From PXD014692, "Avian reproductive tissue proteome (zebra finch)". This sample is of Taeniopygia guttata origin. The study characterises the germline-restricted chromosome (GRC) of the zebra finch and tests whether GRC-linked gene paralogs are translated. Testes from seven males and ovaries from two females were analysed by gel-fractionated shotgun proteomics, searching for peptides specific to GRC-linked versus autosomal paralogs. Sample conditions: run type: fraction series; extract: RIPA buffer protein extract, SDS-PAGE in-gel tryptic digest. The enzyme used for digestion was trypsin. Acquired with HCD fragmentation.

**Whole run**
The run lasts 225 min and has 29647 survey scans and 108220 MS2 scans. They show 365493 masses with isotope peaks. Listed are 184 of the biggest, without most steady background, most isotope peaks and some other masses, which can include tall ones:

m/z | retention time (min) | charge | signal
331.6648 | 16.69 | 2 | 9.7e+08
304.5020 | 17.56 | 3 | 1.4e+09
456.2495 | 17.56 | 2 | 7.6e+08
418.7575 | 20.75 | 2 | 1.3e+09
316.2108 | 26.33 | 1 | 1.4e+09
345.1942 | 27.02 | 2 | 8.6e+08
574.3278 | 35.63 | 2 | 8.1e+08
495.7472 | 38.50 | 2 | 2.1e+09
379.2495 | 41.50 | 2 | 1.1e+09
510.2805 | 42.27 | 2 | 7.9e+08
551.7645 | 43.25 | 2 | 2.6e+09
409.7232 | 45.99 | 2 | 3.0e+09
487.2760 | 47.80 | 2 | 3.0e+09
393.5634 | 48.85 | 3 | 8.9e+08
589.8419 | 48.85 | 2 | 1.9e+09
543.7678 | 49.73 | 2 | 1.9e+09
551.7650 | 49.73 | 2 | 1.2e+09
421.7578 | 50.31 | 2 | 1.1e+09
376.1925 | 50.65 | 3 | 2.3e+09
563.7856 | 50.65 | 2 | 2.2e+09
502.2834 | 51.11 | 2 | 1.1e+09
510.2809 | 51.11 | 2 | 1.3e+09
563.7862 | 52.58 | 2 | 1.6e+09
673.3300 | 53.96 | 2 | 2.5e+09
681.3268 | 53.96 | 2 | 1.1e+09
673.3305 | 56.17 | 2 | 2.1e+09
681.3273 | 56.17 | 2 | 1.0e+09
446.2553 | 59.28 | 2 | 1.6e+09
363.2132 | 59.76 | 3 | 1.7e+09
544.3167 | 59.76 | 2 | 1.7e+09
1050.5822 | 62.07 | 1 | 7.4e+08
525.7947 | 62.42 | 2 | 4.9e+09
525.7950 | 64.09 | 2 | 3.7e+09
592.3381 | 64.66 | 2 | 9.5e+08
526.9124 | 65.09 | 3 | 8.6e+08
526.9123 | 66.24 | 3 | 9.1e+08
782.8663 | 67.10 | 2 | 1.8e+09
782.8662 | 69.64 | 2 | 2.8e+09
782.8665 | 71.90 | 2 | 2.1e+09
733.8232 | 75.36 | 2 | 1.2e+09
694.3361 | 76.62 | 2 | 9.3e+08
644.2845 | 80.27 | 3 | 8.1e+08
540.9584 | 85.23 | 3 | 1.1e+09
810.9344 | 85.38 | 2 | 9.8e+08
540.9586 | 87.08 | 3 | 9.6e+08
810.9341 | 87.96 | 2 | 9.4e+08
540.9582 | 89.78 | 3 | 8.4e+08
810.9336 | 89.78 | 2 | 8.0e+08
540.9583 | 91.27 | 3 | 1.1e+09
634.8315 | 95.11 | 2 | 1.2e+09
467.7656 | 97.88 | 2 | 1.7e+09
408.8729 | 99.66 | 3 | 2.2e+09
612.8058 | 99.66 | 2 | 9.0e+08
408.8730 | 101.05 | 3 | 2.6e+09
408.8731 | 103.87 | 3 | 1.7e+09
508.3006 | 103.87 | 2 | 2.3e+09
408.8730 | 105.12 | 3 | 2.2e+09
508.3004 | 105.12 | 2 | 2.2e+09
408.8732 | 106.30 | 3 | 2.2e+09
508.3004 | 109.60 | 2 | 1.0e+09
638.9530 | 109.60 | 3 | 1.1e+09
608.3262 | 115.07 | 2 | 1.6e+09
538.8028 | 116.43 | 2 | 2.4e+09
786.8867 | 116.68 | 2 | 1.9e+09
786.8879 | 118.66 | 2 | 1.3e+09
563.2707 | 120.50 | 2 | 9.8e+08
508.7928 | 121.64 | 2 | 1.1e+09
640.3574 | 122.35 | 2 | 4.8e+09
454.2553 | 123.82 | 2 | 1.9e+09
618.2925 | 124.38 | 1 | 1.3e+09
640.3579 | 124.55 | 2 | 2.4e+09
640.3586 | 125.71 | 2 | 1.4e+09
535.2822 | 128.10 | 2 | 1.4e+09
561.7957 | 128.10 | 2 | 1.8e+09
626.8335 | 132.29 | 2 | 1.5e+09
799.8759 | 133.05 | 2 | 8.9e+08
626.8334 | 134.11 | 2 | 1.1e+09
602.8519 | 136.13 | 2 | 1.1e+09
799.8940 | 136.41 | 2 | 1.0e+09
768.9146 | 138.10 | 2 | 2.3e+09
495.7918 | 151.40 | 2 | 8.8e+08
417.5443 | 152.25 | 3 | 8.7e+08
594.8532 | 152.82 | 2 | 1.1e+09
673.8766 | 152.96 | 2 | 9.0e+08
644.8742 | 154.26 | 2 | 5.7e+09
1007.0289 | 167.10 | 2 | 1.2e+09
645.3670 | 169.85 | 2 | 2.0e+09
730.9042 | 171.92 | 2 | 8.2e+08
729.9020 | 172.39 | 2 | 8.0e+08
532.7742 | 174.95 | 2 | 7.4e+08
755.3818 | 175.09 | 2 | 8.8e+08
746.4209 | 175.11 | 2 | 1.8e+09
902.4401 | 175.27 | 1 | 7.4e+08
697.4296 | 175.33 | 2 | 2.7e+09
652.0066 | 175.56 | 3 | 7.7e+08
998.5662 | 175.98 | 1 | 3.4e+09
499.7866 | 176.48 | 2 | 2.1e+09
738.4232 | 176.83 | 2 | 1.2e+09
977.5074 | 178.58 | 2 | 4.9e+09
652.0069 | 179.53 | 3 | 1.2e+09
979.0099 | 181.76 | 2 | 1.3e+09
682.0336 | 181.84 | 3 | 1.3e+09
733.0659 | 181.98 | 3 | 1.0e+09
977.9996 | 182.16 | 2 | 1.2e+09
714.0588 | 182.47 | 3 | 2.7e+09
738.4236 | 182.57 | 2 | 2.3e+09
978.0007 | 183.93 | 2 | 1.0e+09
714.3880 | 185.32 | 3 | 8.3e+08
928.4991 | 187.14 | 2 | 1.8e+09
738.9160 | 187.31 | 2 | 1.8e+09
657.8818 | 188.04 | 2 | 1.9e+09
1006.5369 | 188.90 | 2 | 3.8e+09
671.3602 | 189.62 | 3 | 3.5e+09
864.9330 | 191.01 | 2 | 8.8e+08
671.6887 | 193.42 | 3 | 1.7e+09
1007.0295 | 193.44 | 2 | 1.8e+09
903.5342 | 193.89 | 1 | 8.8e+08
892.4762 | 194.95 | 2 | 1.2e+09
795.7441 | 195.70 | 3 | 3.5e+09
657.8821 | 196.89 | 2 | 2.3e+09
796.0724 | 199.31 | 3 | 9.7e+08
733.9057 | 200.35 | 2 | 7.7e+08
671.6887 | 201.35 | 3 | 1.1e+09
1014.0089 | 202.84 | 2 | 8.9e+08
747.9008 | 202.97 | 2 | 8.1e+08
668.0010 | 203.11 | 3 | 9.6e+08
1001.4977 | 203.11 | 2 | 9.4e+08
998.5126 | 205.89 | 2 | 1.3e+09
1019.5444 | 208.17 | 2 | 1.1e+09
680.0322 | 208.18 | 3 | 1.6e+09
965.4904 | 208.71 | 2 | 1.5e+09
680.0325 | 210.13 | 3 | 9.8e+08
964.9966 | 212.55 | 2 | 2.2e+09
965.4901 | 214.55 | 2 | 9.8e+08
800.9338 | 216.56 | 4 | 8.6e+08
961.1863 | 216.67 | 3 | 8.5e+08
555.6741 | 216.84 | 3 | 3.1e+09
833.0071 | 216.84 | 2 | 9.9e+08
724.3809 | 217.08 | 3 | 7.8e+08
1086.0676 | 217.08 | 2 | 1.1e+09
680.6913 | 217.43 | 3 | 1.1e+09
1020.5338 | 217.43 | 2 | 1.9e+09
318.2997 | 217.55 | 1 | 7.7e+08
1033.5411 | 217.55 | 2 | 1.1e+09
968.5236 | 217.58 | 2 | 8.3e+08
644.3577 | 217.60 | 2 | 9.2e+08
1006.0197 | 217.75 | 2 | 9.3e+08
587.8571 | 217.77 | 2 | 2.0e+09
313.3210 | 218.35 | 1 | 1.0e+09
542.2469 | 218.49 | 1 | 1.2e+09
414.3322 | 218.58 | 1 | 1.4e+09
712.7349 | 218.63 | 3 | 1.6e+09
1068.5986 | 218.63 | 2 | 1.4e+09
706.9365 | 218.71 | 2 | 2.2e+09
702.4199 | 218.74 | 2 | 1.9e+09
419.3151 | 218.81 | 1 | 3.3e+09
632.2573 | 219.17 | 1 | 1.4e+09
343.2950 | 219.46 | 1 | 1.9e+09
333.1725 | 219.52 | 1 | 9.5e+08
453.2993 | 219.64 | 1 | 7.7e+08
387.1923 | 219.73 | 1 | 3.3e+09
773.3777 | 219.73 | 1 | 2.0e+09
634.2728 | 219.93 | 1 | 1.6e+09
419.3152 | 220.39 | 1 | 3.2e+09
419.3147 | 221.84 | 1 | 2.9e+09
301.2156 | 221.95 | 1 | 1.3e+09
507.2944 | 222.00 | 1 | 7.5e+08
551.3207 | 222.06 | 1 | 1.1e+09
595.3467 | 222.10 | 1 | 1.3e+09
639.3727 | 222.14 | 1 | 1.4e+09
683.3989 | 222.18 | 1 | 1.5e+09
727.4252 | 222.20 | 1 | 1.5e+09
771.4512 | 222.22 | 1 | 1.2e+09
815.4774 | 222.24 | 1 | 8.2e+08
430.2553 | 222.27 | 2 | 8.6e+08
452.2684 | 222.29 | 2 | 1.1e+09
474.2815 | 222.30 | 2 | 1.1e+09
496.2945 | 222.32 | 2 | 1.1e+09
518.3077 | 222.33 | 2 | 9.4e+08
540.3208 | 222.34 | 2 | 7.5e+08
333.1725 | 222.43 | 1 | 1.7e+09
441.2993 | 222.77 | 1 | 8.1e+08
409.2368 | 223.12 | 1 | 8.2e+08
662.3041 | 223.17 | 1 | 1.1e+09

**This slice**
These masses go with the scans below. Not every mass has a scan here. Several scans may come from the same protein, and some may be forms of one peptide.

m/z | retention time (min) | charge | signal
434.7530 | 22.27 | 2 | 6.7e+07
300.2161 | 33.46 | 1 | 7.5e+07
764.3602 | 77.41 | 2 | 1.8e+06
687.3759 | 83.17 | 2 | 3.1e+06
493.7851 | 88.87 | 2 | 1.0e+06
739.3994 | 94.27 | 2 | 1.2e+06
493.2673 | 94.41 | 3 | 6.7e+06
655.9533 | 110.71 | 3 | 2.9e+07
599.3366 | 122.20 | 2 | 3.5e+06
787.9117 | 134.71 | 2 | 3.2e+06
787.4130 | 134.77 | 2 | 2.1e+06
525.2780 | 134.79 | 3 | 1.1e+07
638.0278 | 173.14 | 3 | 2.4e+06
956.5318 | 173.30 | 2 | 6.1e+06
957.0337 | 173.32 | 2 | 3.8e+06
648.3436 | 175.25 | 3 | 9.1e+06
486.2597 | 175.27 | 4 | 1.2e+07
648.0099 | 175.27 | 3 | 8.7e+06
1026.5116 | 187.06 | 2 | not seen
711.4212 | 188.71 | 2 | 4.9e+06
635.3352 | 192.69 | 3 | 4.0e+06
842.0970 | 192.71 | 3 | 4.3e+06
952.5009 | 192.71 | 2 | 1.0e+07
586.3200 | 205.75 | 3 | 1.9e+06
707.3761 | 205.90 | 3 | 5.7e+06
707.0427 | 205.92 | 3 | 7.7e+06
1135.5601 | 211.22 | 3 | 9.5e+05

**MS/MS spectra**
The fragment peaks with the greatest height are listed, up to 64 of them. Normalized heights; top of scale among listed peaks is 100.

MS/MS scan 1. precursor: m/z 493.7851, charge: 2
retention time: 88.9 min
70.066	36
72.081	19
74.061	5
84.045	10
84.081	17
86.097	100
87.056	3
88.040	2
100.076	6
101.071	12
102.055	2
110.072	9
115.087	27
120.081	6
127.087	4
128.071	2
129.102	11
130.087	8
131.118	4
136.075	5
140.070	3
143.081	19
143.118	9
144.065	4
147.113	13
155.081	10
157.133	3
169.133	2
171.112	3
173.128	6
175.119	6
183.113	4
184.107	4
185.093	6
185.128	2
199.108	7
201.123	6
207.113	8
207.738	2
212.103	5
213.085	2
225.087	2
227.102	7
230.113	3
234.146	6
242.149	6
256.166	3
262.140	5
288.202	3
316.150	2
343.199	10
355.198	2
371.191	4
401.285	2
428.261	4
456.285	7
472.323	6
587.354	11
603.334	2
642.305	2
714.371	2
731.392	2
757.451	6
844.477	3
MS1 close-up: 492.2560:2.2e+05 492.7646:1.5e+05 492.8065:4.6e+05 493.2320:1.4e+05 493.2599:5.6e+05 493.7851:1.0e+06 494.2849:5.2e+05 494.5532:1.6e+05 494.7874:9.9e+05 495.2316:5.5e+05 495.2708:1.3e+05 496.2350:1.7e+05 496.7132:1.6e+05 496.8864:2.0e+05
What each peak is: y1 = 175.119, y2 = 288.202, y3 = 401.285, y4 = 472.323, y5 = 587.354, y7 = 757.451, b2 = 230.113, b2-H2O = 212.103, b2-NH3 = 213.085, a1 = 101.071, imm T = 74.061, imm Q-NH3 = 84.045, imm L/I = 86.097, imm D = 88.040
Top candidate: QTGIDALLR (high)

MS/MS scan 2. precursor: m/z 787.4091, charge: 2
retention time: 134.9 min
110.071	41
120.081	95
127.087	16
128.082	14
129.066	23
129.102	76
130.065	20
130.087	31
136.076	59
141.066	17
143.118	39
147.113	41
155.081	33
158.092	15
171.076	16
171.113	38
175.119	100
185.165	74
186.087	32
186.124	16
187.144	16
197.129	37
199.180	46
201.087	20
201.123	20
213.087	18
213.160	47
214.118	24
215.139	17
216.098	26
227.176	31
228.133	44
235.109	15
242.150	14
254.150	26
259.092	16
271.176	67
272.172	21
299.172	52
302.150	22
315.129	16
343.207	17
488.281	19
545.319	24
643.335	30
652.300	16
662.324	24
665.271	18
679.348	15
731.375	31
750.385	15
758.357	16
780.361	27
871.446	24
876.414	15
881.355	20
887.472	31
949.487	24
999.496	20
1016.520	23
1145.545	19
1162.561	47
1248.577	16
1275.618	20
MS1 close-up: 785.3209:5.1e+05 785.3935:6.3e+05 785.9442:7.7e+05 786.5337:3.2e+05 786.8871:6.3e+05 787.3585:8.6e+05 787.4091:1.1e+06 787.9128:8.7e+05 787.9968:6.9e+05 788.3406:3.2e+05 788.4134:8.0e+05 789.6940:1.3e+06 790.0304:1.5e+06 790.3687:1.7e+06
What each peak is: y1 = 175.119, y2 = 272.172, y3 = 343.207, y5 = 643.335, y6 = 758.357, y7 = 871.446, y8 = 999.496, y9 = 1162.561, b2 = 129.066, b3 = 186.087, b4 = 299.172, y9-NH3 = 1145.545, a3 = 158.092, a4 = 271.176, imm H = 110.071, imm Y = 136.076
Top candidate: AGGLIYQLDHYAPR (high)
Another precursor seems to contribute: LGGAEEEVGADALWR/2 at m/z 786.88, with b2 = 171.113, b3 = 228.133, y4 = 545.319, y8 = 887.472, y9 = 1016.520

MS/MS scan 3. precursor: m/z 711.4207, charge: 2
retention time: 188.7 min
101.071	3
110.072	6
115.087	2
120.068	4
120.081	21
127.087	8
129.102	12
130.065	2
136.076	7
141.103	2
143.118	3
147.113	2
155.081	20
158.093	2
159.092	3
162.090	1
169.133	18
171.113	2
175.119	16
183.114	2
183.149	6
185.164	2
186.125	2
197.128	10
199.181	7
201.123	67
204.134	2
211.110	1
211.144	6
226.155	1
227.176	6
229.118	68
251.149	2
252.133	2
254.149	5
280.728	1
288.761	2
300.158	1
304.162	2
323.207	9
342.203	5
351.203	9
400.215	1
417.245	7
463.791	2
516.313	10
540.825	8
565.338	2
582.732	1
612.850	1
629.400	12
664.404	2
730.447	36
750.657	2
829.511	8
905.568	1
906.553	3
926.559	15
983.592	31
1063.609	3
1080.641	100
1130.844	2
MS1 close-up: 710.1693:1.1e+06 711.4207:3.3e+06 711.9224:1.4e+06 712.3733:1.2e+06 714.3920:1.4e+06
What each peak is: y1 = 175.119, y2 = 304.162, y3 = 417.245, y4 = 516.313, y5 = 629.400, y6 = 730.447, y7 = 829.511, y8 = 926.559, y8++ = 463.791, y9 = 983.592, y10 = 1080.641, y10++ = 540.825, b2 = 229.118, b3 = 342.203, y1-NH3 = 158.093, y3-NH3 = 400.215, y10-NH3 = 1063.609, b2-H2O = 211.110, a2 = 201.123, PG-CO internal = 127.087, PG internal = 155.081, PV-CO internal = 169.133, LP-CO internal = 183.149, PV internal = 197.128, LL-CO internal = 199.181, LP internal = 211.144, LL internal = 227.176, PGP internal = 252.133, GPV internal = 254.149, PGPV internal = 351.203, PGPVTL internal = 565.338
Top candidate: DLLPGPVTLVLER (high)

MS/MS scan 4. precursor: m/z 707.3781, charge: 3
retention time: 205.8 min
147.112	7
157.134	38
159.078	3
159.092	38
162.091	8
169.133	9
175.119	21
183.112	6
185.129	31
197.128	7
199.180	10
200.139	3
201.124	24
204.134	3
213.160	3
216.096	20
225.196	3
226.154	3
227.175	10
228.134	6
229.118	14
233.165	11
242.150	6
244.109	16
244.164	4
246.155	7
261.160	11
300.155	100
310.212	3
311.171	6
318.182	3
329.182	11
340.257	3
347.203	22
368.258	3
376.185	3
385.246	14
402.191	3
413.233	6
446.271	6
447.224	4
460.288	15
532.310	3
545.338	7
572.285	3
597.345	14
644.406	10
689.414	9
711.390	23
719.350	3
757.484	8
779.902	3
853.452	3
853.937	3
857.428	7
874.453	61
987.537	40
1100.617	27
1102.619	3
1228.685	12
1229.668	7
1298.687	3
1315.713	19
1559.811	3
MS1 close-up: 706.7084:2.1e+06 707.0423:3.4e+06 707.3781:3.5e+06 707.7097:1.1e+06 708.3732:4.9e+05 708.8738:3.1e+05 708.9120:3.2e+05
What each peak is: y1 = 175.119, y2 = 246.155, y3 = 347.203, y4 = 460.288, y5 = 597.345, y6 = 711.390, y7 = 874.453, y8 = 987.537, y9 = 1100.617, y10 = 1228.685, y11 = 1315.713, y13++ = 779.902, y14++ = 853.452, b2 = 185.129, b3 = 300.155, y7-NH3 = 857.428, y11-NH3 = 1298.687, a2 = 157.134, LI-CO internal = 199.180, DL-CO internal = 201.124, SQ internal = 216.096, LI internal = 227.175, DL internal = 229.118, LF-CO internal = 233.165, QL internal = 242.150, GW internal = 244.109, LF internal = 261.160, SQL-H2O internal = 311.171, LFG internal = 318.182, SQL internal = 329.182, DLF internal = 376.185, ADLF internal = 447.224, imm W = 159.092
Top candidate: LADLFGWSQLIYNHITAR via the M+2 peak (high)

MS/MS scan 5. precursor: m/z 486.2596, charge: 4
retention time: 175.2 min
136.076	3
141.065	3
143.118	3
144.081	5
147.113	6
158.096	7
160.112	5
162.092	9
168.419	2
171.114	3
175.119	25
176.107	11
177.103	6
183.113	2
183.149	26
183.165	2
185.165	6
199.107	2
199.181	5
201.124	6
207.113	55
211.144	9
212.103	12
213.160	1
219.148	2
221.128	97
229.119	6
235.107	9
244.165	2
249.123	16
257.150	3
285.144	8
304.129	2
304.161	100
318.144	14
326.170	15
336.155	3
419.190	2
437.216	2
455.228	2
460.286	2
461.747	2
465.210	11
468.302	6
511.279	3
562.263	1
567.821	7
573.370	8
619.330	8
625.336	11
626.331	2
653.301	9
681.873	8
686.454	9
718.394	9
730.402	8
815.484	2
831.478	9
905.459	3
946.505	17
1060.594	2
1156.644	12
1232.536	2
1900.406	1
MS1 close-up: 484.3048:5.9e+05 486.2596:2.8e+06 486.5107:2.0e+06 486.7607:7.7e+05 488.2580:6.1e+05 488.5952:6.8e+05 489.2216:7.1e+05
What each peak is: y1 = 175.119, y2 = 304.161, y3 = 419.190, y5 = 653.301, y7++ = 461.747, y8++ = 511.279, y9++ = 567.821, y10++ = 625.336, y11++ = 681.873, y12++ = 730.402, b2 = 249.123, b3 = 336.155, y7-NH3 = 905.459, b3-H2O = 318.144, b4-H2O = 465.210, b5-H2O = 562.263, a2 = 221.128, PL-CO internal = 183.149, LV-CO internal = 185.165, LD-CO internal = 201.124, FS-CO internal = 207.113, PL internal = 211.144, LV internal = 213.160, LD internal = 229.119, FS internal = 235.107, PLD internal = 326.170
Top candidate: TFSFPLDLVLRPHDER (high)

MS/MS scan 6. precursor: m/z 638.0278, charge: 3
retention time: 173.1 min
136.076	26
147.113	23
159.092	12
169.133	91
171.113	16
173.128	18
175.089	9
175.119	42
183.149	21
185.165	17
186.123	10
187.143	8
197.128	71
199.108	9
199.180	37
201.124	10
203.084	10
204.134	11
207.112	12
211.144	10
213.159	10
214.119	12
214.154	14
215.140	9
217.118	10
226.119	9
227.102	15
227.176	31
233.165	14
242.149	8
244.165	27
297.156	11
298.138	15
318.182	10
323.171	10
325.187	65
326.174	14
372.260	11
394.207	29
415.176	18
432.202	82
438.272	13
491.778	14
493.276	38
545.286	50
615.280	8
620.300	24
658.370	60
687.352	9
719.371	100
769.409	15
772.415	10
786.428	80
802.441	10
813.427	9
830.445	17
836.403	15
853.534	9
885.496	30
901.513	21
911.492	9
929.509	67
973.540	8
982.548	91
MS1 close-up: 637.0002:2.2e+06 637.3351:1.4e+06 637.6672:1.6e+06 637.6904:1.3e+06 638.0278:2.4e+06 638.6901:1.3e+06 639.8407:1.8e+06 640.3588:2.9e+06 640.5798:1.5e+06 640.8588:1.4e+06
What each peak is: y1 = 175.119, y3 = 432.202, y4 = 545.286, y5 = 658.370, y6 = 786.428, y7 = 885.496, y8 = 982.548, y8++ = 491.778, b2 = 197.128, b6 = 493.276, b8 = 719.371, b10 = 929.509, y3-NH3 = 415.176, y6-NH3 = 769.409, y14-NH3++ = 772.415, b10-H2O = 911.492, a2 = 169.133, a10 = 901.513, PL-CO internal = 183.149, PE-CO internal = 199.108, LL-CO internal = 199.180, PL internal = 211.144, QL-CO internal = 214.154, PGA internal = 226.119, PE internal = 227.102, LL internal = 227.176, QL internal = 242.149, PGAA internal = 297.156, APE internal = 298.138, PPGA internal = 323.171, PVQ internal = 325.187, PPGAA internal = 394.207, LPVQ internal = 438.272
Top candidate: VPPGAAPEPLPVQLLPC(+57.02)R via the M+1 peak (high)

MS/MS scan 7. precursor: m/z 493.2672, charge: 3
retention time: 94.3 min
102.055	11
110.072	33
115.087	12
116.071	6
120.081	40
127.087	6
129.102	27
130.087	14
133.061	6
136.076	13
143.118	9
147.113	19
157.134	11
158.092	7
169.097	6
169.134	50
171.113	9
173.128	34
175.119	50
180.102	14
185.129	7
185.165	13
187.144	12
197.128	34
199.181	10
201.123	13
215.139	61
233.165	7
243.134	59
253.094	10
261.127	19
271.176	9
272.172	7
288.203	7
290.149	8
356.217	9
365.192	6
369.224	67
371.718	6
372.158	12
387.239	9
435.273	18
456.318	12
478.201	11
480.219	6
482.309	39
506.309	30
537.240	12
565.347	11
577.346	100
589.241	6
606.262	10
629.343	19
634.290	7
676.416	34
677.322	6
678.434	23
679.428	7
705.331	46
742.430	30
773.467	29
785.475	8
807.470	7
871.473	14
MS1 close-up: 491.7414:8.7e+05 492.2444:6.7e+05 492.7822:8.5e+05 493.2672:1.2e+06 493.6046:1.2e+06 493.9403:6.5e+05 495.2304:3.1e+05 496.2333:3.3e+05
What each peak is: y1 = 175.119, y2 = 288.203, y3 = 435.273, y4 = 506.309, y5 = 577.346, y6 = 676.416, y7 = 773.467, y7++ = 387.239, b3 = 365.192, b4 = 480.219, b5 = 537.240, b6 = 634.290, b7 = 705.331, y1-NH3 = 158.092, y2-NH3 = 271.176, AAF internal = 290.149, imm H = 110.072, imm F = 120.081
Top candidate: VQHDGPAPVAAFLR (high)
Another precursor seems to contribute: IELM(+15.99)LPPR/2 at m/z 492.78, with b2 = 243.134, y2 = 272.172, b3 = 356.217, y3 = 369.224, y4 = 482.309, y5 = 629.343, y6 = 742.430, y7 = 871.473

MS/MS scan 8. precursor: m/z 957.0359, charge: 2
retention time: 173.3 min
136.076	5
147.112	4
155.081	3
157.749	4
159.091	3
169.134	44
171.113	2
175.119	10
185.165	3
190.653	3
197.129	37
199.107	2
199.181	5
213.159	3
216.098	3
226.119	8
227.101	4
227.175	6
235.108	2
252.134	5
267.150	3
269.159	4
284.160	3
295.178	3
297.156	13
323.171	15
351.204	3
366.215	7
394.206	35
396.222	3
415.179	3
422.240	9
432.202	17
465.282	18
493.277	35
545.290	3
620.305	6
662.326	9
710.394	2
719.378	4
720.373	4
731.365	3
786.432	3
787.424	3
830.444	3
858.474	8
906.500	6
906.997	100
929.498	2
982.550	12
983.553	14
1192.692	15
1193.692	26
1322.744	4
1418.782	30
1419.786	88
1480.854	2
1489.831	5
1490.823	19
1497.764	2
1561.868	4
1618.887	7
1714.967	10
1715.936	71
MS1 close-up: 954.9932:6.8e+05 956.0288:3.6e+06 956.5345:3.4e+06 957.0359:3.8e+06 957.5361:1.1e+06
What each peak is: y1 = 175.119, y3 = 432.202, y4 = 545.290, y6 = 786.432, y8 = 982.550, y10 = 1192.692, y12 = 1418.782, y13 = 1489.831, y17++ = 906.500, b2 = 197.129, b4 = 351.204, b5 = 422.240, b6 = 493.277, b8 = 719.378, y3-NH3 = 415.179, a2 = 169.134, a6 = 465.282, PGA internal = 226.119, PPG internal = 252.134, PGAA internal = 297.156, PPGA internal = 323.171, PPGAA internal = 394.206, y17++ iso1 = 906.997, y8 iso1 = 983.553, y10 iso1 = 1193.692, y12 iso1 = 1419.786, y13 iso1 = 1490.823
Top candidate: VPPGAAPEPLPVQLLPC(+57.02)R via the M+2 peak (medium) or VPPGAAPEPLPVQ(+0.98)LLPC(+57.02)R via the M+1 peak (very low)
The extra dalton could be deamidation or an isotope peak.

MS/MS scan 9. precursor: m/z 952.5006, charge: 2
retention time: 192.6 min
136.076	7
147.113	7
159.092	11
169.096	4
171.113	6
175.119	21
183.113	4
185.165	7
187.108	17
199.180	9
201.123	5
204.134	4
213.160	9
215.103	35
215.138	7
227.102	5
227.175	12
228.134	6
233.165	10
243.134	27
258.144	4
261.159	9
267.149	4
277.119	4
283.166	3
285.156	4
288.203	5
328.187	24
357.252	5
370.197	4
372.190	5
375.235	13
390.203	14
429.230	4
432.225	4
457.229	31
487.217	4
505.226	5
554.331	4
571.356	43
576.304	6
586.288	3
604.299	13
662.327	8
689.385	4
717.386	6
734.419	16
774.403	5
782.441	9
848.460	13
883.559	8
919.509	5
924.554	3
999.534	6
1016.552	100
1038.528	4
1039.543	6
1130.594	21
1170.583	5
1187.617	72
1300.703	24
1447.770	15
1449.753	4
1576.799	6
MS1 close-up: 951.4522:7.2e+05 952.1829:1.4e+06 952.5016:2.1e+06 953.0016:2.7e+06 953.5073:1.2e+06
What each peak is: y1 = 175.119, y2 = 288.203, y3 = 375.235, y5 = 571.356, y6 = 734.419, y7 = 848.460, y8 = 919.509, y9 = 1016.552, y10 = 1130.594, y11 = 1187.617, y12 = 1300.703, y13 = 1447.770, y14 = 1576.799, b2 = 215.103, b3 = 328.187, b4 = 457.229, b5 = 604.299, b6 = 717.386, b7 = 774.403, b11 = 1170.583, y5-NH3 = 554.331, y9-NH3 = 999.534, b5-H2O = 586.288, b10-H2O = 1038.528, a2 = 187.108, a5 = 576.304, a6 = 689.385, PA internal = 169.096, LG internal = 171.113, SI-H2O internal = 183.113, VL-CO internal = 185.165, SI internal = 201.123, VL internal = 213.160, LE-CO internal = 215.138, FL-CO internal = 233.165, LE internal = 243.134, FL internal = 261.159, EF internal = 277.119, LGN internal = 285.156, LEF-H2O internal = 372.190, LEF internal = 390.203, FLGN internal = 432.225, imm Y = 136.076
Top candidate: DVLEFLGNPANYPVSIR (high)

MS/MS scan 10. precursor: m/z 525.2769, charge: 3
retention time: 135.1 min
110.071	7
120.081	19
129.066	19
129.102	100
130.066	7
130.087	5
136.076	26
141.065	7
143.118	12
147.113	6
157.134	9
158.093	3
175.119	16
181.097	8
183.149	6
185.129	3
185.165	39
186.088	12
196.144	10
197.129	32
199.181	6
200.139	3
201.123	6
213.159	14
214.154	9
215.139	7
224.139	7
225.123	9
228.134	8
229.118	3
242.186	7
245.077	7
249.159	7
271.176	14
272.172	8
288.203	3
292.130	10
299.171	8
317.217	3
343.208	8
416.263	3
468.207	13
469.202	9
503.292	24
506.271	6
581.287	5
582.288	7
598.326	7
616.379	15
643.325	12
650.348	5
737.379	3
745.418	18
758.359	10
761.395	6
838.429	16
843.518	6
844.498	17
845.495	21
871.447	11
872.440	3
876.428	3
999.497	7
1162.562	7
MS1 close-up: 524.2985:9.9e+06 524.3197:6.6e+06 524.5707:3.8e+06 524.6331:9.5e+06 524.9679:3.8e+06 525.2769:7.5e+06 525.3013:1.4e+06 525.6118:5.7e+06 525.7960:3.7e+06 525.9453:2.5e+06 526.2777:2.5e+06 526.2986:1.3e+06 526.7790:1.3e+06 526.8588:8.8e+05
Same neutral mass as scan 2, in a different charge state and at about the same time. Shared peaks include that scan's y1, y2, y3, y5, y6, y7, y8 and y9.
What each peak is: y1 = 175.119, y2 = 272.172, y3 = 343.208, y4 = 506.271, y5 = 643.325, y6 = 758.359, y7 = 871.447, y8 = 999.497, y9 = 1162.562, b2 = 129.066, b3 = 186.088, b4 = 299.171, a3 = 158.093, a4 = 271.176, GGL internal = 228.134, imm H = 110.071, imm Y = 136.076
Top candidate: AGGLIYQLDHYAPR (high)
Another precursor seems to contribute: VLTSFGEAVK/2 at m/z 525.79, with y1 = 147.113, b2 = 213.159, y3 = 317.217, y6 = 650.348, y7 = 737.379, y8 = 838.429

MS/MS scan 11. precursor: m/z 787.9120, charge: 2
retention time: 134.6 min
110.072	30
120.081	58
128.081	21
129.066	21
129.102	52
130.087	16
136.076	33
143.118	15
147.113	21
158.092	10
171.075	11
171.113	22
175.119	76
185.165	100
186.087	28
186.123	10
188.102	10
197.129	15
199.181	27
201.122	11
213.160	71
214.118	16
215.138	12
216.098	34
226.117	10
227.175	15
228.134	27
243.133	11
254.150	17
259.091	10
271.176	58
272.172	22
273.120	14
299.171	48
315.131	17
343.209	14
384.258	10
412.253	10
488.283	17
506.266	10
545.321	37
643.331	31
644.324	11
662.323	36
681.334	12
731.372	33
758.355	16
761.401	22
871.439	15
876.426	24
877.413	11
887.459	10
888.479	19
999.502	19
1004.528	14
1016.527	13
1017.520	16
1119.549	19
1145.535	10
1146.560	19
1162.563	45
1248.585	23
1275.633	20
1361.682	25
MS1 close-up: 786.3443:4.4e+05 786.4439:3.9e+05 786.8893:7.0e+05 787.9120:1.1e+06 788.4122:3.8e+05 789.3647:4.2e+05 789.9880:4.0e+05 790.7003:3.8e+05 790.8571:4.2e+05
What each peak is: y1 = 175.119, y2 = 272.172, y3 = 343.209, y4 = 506.266, y5 = 643.331, y6 = 758.355, y7 = 871.439, y8 = 999.502, y9 = 1162.563, y10 = 1275.633, b2 = 129.066, b3 = 186.087, b4 = 299.171, b5 = 412.253, y9-NH3 = 1145.535, a3 = 158.092, a4 = 271.176, a5 = 384.258, GGL internal = 228.134, imm H = 110.072, imm Y = 136.076
Top candidate: AGGLIYQLDHYAPR via the M+1 peak (high)

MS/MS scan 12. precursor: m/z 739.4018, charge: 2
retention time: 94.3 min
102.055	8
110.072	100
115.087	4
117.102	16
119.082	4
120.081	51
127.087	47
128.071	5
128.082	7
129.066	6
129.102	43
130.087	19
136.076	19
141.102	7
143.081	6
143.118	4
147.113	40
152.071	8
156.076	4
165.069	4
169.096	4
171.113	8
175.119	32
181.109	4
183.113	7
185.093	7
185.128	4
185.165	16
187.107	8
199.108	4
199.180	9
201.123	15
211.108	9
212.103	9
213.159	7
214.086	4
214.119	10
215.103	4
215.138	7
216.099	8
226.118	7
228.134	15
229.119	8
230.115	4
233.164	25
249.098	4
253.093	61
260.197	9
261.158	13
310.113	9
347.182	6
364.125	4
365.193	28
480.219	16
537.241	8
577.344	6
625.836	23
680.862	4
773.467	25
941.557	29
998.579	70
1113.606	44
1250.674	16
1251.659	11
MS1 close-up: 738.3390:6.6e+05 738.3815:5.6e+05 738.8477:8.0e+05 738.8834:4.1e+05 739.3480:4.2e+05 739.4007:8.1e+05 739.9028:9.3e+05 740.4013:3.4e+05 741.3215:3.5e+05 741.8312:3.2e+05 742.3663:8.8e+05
The same neutral mass as scan 7, in a different charge state and at about the same time. Recurring here: scan 7's b3, b4, b5, y1, y5 and y7.
What each peak is: y1 = 175.119, y5 = 577.344, y7 = 773.467, y9 = 941.557, y10 = 998.579, y11 = 1113.606, y12 = 1250.674, y12++ = 625.836, b2 = 228.134, b3 = 365.193, b4 = 480.219, b5 = 537.241, y13-H2O++ = 680.862, b2-NH3 = 211.108, b3-H2O = 347.182, AA-CO internal = 115.087, PA-CO internal = 141.102, AA internal = 143.081, VA-CO internal = 143.118, PA internal = 169.096, VA internal = 171.113, GPA internal = 226.118, FL-CO internal = 233.164, HD internal = 253.093, FL internal = 261.158, HDG internal = 310.113, imm H = 110.072, imm F = 120.081
Top candidate: VQHDGPAPVAAFLR (high)

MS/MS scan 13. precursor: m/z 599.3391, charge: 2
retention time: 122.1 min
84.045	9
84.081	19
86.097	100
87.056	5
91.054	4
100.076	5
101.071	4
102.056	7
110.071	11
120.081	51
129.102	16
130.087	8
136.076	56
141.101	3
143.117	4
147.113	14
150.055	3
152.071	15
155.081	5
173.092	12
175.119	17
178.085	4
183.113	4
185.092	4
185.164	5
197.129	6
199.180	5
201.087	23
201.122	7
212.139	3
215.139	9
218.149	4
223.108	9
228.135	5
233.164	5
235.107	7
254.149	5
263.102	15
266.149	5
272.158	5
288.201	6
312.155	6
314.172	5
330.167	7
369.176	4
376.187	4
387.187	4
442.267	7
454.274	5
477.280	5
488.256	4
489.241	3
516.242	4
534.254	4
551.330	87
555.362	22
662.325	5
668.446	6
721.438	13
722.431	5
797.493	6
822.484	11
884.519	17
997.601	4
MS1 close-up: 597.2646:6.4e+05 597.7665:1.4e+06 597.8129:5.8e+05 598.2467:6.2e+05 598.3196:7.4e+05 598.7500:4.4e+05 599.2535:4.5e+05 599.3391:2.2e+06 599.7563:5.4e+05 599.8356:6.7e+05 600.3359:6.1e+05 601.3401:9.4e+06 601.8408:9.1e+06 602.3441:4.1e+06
What each peak is: y1 = 175.119, y2 = 288.201, y5 = 555.362, y6 = 668.446, y7 = 797.493, y8 = 884.519, y9 = 997.601, b2 = 201.087, b3 = 314.172, a2 = 173.092, EIS-H2O internal = 312.155, EIS internal = 330.167, imm E-H2O = 84.045, imm L/I = 86.097, imm E = 102.056
Top candidate: AEISELPGIIR (fairly high)

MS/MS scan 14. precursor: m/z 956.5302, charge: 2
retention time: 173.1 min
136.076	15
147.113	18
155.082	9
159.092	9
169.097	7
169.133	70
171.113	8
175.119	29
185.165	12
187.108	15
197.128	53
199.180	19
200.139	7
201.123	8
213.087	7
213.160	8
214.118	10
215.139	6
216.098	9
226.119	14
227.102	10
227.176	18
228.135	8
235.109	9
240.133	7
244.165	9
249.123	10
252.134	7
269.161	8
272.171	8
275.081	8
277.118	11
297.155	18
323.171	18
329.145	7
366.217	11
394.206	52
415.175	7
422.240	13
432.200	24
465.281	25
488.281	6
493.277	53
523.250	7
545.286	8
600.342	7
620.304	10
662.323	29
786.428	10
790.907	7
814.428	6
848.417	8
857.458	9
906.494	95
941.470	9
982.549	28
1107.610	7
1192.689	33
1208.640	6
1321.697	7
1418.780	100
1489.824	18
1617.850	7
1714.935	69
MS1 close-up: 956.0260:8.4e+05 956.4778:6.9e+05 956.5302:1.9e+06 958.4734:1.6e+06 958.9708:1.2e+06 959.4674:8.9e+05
What each peak is: y1 = 175.119, y3 = 432.200, y4 = 545.286, y6 = 786.428, y8 = 982.549, y10 = 1192.689, y12 = 1418.780, y13 = 1489.824, y16 = 1714.935, y17++ = 906.494, b2 = 197.128, b5 = 422.240, b6 = 493.277, y3-NH3 = 415.175, b12-H2O = 1107.610, a2 = 169.133, a6 = 465.281, PG internal = 155.082, AP internal = 169.097, LL-CO internal = 199.180, VQ-CO internal = 200.139, PGA internal = 226.119, PE internal = 227.102, LL internal = 227.176, VQ internal = 228.135, AAP internal = 240.133, PPG internal = 252.134, PGAA internal = 297.155, PPGA internal = 323.171, PPGAA internal = 394.206, PGAAPE internal = 523.250
Top candidate: VPPGAAPEPLPVQLLPC(+57.02)R via the M+1 peak (high)

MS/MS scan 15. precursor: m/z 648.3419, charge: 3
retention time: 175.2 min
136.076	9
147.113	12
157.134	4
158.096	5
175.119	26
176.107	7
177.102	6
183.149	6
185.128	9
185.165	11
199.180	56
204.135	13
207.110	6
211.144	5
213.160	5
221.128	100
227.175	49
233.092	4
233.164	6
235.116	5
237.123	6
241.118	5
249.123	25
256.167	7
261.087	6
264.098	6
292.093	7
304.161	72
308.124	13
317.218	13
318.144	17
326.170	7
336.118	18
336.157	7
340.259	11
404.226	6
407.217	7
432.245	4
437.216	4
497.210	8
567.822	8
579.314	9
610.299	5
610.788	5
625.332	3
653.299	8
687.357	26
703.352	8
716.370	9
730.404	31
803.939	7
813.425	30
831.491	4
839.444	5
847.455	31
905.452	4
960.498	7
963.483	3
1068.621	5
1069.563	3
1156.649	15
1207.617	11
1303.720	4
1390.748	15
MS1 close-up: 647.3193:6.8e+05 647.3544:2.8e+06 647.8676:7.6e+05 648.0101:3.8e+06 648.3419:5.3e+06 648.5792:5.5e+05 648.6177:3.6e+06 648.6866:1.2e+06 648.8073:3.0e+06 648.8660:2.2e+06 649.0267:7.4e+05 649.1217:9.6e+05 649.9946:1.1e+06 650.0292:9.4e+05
What each peak is: y1 = 175.119, y2 = 304.161, y5 = 653.299, y9++ = 567.822, y10++ = 625.332, y12++ = 730.404, y13++ = 803.939, y14++ = 847.455, b2 = 249.123, b3 = 336.157, y7-NH3 = 905.452, b3-H2O = 318.144, a2 = 221.128, PL-CO internal = 183.149, LV-CO internal = 185.165, PL internal = 211.144, LV internal = 213.160, PH internal = 235.116, PLD internal = 326.170
Top candidate: TFSFPLDLVLRPHDER via the M+1 peak (high)

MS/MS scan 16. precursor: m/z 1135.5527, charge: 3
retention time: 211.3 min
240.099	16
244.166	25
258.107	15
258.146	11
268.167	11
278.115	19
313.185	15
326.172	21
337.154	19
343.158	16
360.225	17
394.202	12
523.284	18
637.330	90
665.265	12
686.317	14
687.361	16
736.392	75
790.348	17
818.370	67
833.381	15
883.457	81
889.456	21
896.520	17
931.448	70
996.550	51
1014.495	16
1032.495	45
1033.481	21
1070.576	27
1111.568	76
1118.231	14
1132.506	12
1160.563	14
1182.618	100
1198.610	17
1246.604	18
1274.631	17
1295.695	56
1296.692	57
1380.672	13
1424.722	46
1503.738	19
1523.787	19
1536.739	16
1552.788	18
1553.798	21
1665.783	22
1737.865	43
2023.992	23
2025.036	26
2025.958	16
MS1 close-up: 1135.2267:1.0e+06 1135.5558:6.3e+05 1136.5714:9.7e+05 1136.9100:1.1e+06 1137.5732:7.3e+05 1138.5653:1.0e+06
What each peak is: y3 = 360.225, y4 = 523.284, y5 = 637.330, y6 = 736.392, y7 = 883.457, y8 = 996.550, y9 = 1111.568, y10 = 1182.618, y11 = 1295.695, y12 = 1424.722, y13 = 1552.788, y15 = 1737.865, b7 = 818.370, b8 = 931.448, b9 = 1032.495, b10 = 1160.563, b14 = 1665.783, b14++ = 833.381, b9-H2O = 1014.495, b12-NH3++ = 686.317, QE internal = 258.107, ENV internal = 343.158, y11 iso1 = 1296.692, y13 iso1 = 1553.798
Top candidate: KAEM(+15.99)ENVLTQLDNYGQQELADLFVNYNVK via the M+2 peak (fairly high) or KAEM(+15.99)ENVLTQLDN(+0.98)YGQQELADLFVNYNVK via the M+1 peak (very low)
The extra dalton could be deamidation or an isotope peak.

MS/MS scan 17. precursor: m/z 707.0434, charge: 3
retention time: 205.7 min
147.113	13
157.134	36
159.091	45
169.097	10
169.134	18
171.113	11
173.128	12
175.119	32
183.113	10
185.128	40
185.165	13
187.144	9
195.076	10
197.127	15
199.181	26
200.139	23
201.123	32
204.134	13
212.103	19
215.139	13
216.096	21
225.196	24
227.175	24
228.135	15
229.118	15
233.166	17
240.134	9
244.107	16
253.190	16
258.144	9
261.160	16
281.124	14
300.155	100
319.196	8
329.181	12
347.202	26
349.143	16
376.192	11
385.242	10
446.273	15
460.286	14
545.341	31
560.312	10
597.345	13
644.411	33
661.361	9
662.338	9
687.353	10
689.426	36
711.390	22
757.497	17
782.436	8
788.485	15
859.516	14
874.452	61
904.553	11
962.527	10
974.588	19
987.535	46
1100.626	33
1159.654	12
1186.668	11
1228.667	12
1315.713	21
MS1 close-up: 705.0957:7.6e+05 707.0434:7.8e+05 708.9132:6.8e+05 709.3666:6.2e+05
What each peak is: y1 = 175.119, y3 = 347.202, y4 = 460.286, y5 = 597.345, y6 = 711.390, y7 = 874.452, y8 = 987.535, y9 = 1100.626, y10 = 1228.667, y11 = 1315.713, b2 = 185.128, b3 = 300.155, b5 = 560.312, a2 = 157.134, IT-CO internal = 187.144, IT-H2O internal = 197.127, LI-CO internal = 199.181, DL-CO internal = 201.123, IT internal = 215.139, SQ internal = 216.096, LI internal = 227.175, DL internal = 229.118, LF-CO internal = 233.166, GW internal = 244.107, LF internal = 261.160, SQL internal = 329.181, imm W = 159.091
Top candidate: LADLFGWSQLIYNHITAR via the M+1 peak (high)

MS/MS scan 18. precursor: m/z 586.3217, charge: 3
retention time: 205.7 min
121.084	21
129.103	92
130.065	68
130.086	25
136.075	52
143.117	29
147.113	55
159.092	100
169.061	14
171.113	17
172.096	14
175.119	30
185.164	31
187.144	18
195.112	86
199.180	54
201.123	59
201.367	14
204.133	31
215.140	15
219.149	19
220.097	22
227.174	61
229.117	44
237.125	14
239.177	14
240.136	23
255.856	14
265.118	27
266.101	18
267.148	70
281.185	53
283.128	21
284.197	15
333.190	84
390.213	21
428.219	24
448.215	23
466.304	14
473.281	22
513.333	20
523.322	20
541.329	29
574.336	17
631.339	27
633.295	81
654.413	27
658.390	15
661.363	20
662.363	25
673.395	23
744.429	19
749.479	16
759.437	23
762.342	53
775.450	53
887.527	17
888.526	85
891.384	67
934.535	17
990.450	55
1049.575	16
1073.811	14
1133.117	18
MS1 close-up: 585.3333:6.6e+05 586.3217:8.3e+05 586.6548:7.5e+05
What each peak is: y1 = 147.113, y2 = 333.190, y3 = 448.215, y5 = 633.295, y6 = 762.342, y7 = 891.384, y8 = 990.450, b2 = 171.113, b6 = 541.329, b7 = 654.413, y1-H2O = 129.103, y1-NH3 = 130.086, b3-H2O = 240.136, b5-H2O = 466.304, b6-H2O = 523.322, b8-H2O = 749.479, a2 = 143.117, LIG internal = 284.197, imm W = 159.092
Top candidate: LGSLIGLLVEEGQDWK (high)

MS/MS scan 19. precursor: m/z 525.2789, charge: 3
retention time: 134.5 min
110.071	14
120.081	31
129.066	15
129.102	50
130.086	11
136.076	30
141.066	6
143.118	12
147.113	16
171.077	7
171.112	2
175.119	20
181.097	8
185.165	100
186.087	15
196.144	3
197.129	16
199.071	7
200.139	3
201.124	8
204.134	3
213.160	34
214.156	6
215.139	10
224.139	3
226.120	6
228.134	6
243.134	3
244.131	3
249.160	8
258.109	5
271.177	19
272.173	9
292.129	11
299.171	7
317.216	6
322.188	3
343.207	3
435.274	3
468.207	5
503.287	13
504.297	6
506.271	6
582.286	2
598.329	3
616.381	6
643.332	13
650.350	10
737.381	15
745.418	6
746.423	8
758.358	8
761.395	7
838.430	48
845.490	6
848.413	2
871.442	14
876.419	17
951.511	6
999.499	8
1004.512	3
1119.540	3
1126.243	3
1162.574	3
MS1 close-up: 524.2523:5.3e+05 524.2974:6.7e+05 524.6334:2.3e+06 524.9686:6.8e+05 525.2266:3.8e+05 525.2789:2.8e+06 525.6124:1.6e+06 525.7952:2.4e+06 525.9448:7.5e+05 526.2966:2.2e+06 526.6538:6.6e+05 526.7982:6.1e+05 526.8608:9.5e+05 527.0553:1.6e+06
The same precursor as scan 10. Shared peaks include that scan's y2, y3, y4, y5, y6, y7, y8 and y9.
What each peak is: y1 = 175.119, y2 = 272.173, y3 = 343.207, y4 = 506.271, y5 = 643.332, y6 = 758.358, y7 = 871.442, y8 = 999.499, y9 = 1162.574, b2 = 129.066, b3 = 186.087, b4 = 299.171, a4 = 271.177, GGL internal = 228.134, imm H = 110.071, imm Y = 136.076
Top candidate: AGGLIYQLDHYAPR (high)

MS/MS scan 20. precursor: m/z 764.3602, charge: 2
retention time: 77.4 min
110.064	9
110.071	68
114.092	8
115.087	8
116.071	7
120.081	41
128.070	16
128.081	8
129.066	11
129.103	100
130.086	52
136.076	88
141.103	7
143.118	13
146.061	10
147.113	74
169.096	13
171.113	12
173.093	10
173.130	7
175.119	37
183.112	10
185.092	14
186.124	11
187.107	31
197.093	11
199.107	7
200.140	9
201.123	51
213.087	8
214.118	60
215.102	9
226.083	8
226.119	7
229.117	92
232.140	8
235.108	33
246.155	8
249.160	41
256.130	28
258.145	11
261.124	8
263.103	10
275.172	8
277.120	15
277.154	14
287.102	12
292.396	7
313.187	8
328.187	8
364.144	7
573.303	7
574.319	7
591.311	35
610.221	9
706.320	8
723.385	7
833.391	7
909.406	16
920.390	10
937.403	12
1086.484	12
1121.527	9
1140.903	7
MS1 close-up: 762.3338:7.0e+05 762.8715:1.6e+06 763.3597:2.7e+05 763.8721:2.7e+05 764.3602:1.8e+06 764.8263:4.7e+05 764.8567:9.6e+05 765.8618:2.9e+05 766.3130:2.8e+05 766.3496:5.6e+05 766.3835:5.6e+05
What each peak is: -
Top candidate: not identified

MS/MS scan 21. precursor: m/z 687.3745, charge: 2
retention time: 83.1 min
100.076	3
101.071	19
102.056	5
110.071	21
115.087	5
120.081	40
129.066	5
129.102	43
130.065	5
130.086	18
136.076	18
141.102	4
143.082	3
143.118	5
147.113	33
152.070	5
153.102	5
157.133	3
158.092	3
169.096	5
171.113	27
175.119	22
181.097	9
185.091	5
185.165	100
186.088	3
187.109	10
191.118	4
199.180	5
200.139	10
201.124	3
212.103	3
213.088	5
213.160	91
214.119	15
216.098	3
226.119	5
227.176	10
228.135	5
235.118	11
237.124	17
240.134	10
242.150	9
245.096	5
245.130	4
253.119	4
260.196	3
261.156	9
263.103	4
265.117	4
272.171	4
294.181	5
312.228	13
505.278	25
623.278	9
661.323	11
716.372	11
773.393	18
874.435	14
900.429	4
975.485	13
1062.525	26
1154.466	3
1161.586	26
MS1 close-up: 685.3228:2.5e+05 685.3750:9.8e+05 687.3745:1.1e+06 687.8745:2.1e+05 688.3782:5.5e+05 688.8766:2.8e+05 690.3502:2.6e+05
What each peak is: y1 = 147.113, y2 = 261.156, y4 = 505.278, y6 = 716.372, y7 = 773.393, y8 = 874.435, y9 = 975.485, y10 = 1062.525, y11 = 1161.586, b2 = 213.160, b3 = 312.228, y1-H2O = 129.102, y1-NH3 = 130.086, a2 = 185.165, VS-H2O internal = 169.096, VS internal = 187.109, PN internal = 212.103, PF internal = 245.130, imm F = 120.081
Top candidate: VIVSTTGPNPFNK (high)

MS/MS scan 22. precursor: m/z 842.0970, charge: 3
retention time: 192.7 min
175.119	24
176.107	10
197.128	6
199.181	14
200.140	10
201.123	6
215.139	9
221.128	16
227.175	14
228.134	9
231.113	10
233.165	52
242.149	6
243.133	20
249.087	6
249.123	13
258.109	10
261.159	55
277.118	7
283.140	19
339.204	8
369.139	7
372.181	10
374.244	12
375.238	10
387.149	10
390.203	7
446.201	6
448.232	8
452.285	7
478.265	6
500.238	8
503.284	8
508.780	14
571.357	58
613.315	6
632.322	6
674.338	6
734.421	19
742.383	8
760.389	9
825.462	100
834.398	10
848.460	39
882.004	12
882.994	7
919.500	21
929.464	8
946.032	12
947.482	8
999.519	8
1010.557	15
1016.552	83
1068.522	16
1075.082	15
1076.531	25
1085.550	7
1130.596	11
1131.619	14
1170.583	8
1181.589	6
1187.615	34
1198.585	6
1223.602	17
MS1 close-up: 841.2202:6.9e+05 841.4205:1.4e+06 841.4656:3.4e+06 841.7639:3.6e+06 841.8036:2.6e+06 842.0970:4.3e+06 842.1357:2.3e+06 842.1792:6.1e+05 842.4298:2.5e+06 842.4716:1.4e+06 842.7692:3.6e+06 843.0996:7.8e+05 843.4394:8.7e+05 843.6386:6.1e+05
What each peak is: y1 = 175.119, y3 = 375.238, y5 = 571.357, y6 = 734.421, y7 = 848.460, y8 = 919.500, y9 = 1016.552, y9++ = 508.780, y10 = 1130.596, y11 = 1187.615, b2 = 249.123, b8 = 834.398, b9 = 947.482, b10 = 1076.531, b11 = 1223.602, y9-NH3 = 999.519, y11-NH3 = 1170.583, b2-H2O = 231.113, b9-H2O = 929.464, a2 = 221.128, PV internal = 197.128, SI internal = 201.123, LE-CO internal = 215.139, FL-CO internal = 233.165, LE internal = 243.133, FL internal = 261.159, EF internal = 277.118, NPA internal = 283.140, LEF internal = 390.203, PANY internal = 446.201, LEFL internal = 503.284
Top candidate: FTADGKDVLEFLGNPANYPVSIR via the M+1 peak (high)

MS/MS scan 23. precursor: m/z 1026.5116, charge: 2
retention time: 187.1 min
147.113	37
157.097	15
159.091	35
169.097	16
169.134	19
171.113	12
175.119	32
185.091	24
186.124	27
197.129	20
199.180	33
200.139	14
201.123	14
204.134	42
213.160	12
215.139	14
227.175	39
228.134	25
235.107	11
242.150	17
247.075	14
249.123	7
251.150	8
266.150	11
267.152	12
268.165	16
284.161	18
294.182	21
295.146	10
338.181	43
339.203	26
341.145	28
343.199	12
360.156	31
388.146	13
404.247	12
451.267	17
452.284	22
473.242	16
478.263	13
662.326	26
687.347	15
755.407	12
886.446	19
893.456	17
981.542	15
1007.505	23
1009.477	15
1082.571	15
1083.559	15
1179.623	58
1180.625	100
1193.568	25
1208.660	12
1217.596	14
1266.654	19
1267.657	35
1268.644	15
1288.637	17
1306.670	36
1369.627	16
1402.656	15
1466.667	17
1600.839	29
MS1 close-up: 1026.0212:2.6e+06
What each peak is: y1 = 147.113, y2 = 294.182, y7 = 886.446, y9 = 1082.571, y10 = 1179.623, y11 = 1266.654, b2 = 185.091, b3 = 284.161, b3-H2O = 266.150, a2 = 157.097, y10 iso1 = 1180.625, y11 iso1 = 1267.657
Top candidate: SPVTGN(+0.98)DLSPPVSFNLMFK via the M+1 peak (fairly high)

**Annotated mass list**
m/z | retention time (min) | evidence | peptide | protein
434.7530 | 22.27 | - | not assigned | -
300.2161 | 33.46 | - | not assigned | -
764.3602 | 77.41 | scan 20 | not assigned | -
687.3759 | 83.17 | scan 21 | VIVSTTGPNPFNK | ADD1
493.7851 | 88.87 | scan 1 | QTGIDALLR | TRAPPC4
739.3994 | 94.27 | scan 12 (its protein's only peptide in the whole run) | VQHDGPAPVAAFLR | Uncharacterized protein (A0A674GE80) (rests on one peptide)
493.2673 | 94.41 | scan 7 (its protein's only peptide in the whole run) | VQHDGPAPVAAFLR | Uncharacterized protein (A0A674GE80) (rests on one peptide)
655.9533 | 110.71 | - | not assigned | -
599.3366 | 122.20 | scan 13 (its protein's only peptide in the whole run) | AEISELPGIIR | Glycine--tRNA ligase (H0YQ25) (rests on one peptide)
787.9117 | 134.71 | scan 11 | AGGLIYQLDHYAPR via the M+1 peak | TRAPPC4
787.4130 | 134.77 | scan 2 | AGGLIYQLDHYAPR | TRAPPC4
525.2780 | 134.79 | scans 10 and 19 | AGGLIYQLDHYAPR | TRAPPC4
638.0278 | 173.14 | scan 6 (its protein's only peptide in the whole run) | VPPGAAPEPLPVQLLPC(+57.02)R via the M+1 peak | Uncharacterized protein (A0A674GE80) (rests on one peptide)
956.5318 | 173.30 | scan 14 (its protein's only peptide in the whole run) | VPPGAAPEPLPVQLLPC(+57.02)R via the M+1 peak | Uncharacterized protein (A0A674GE80) (rests on one peptide)
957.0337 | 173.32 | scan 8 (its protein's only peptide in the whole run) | VPPGAAPEPLPVQLLPC(+57.02)R via the M+2 peak (uncertain) | Uncharacterized protein (A0A674GE80) (rests on one peptide)
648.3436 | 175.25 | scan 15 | TFSFPLDLVLRPHDER via the M+1 peak | TRAPPC4
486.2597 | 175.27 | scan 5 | TFSFPLDLVLRPHDER | TRAPPC4
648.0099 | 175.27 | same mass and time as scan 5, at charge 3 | TFSFPLDLVLRPHDER | TRAPPC4
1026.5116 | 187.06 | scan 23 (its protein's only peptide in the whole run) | SPVTGN(+0.98)DLSPPVSFNLMFK via the M+1 peak | Glycine--tRNA ligase (H0YQ25) (rests on one peptide)
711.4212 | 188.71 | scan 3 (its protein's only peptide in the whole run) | DLLPGPVTLVLER | EPHA10 (rests on one peptide)
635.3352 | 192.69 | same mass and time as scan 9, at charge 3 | DVLEFLGNPANYPVSIR | TRAPPC4
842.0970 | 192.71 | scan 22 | FTADGKDVLEFLGNPANYPVSIR via the M+1 peak | TRAPPC4
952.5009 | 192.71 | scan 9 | DVLEFLGNPANYPVSIR | TRAPPC4
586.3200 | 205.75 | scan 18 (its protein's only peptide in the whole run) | LGSLIGLLVEEGQDWK | PDHX (rests on one peptide)
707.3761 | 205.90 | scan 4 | LADLFGWSQLIYNHITAR via the M+2 peak | ADD1
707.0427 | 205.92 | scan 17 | LADLFGWSQLIYNHITAR via the M+1 peak | ADD1
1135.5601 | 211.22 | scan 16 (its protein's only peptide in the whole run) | KAEM(+15.99)ENVLTQLDNYGQQELADLFVNYNVK via the M+2 peak | Glycine--tRNA ligase (H0YQ25) (rests on one peptide)

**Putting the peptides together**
- Scans 1, 2, 5, 9, 10, 11, 15, 19 and 22: 5 peptides of Trafficking protein particle complex subunit (TRAPPC4, H0YP37). These scans cover residues 12-25, 31-46, 75-97 and 163-171 of its 219 residues.
- Scans 4, 17 and 21: 2 peptides of Alpha-adducin (ADD1, A0A674GF07). These scans cover residues 155-172 and 554-566 of its 861 residues.
- Scans 6, 7, 8, 12 and 14: 2 peptides of Uncharacterized protein (A0A674GE80). These scans cover residues 16-47 of its 162 residues.
- Scans 13, 16 and 23: 3 peptides of Glycine--tRNA ligase (H0YQ25). These scans cover residues 167-214 and 596-606 of its 638 residues.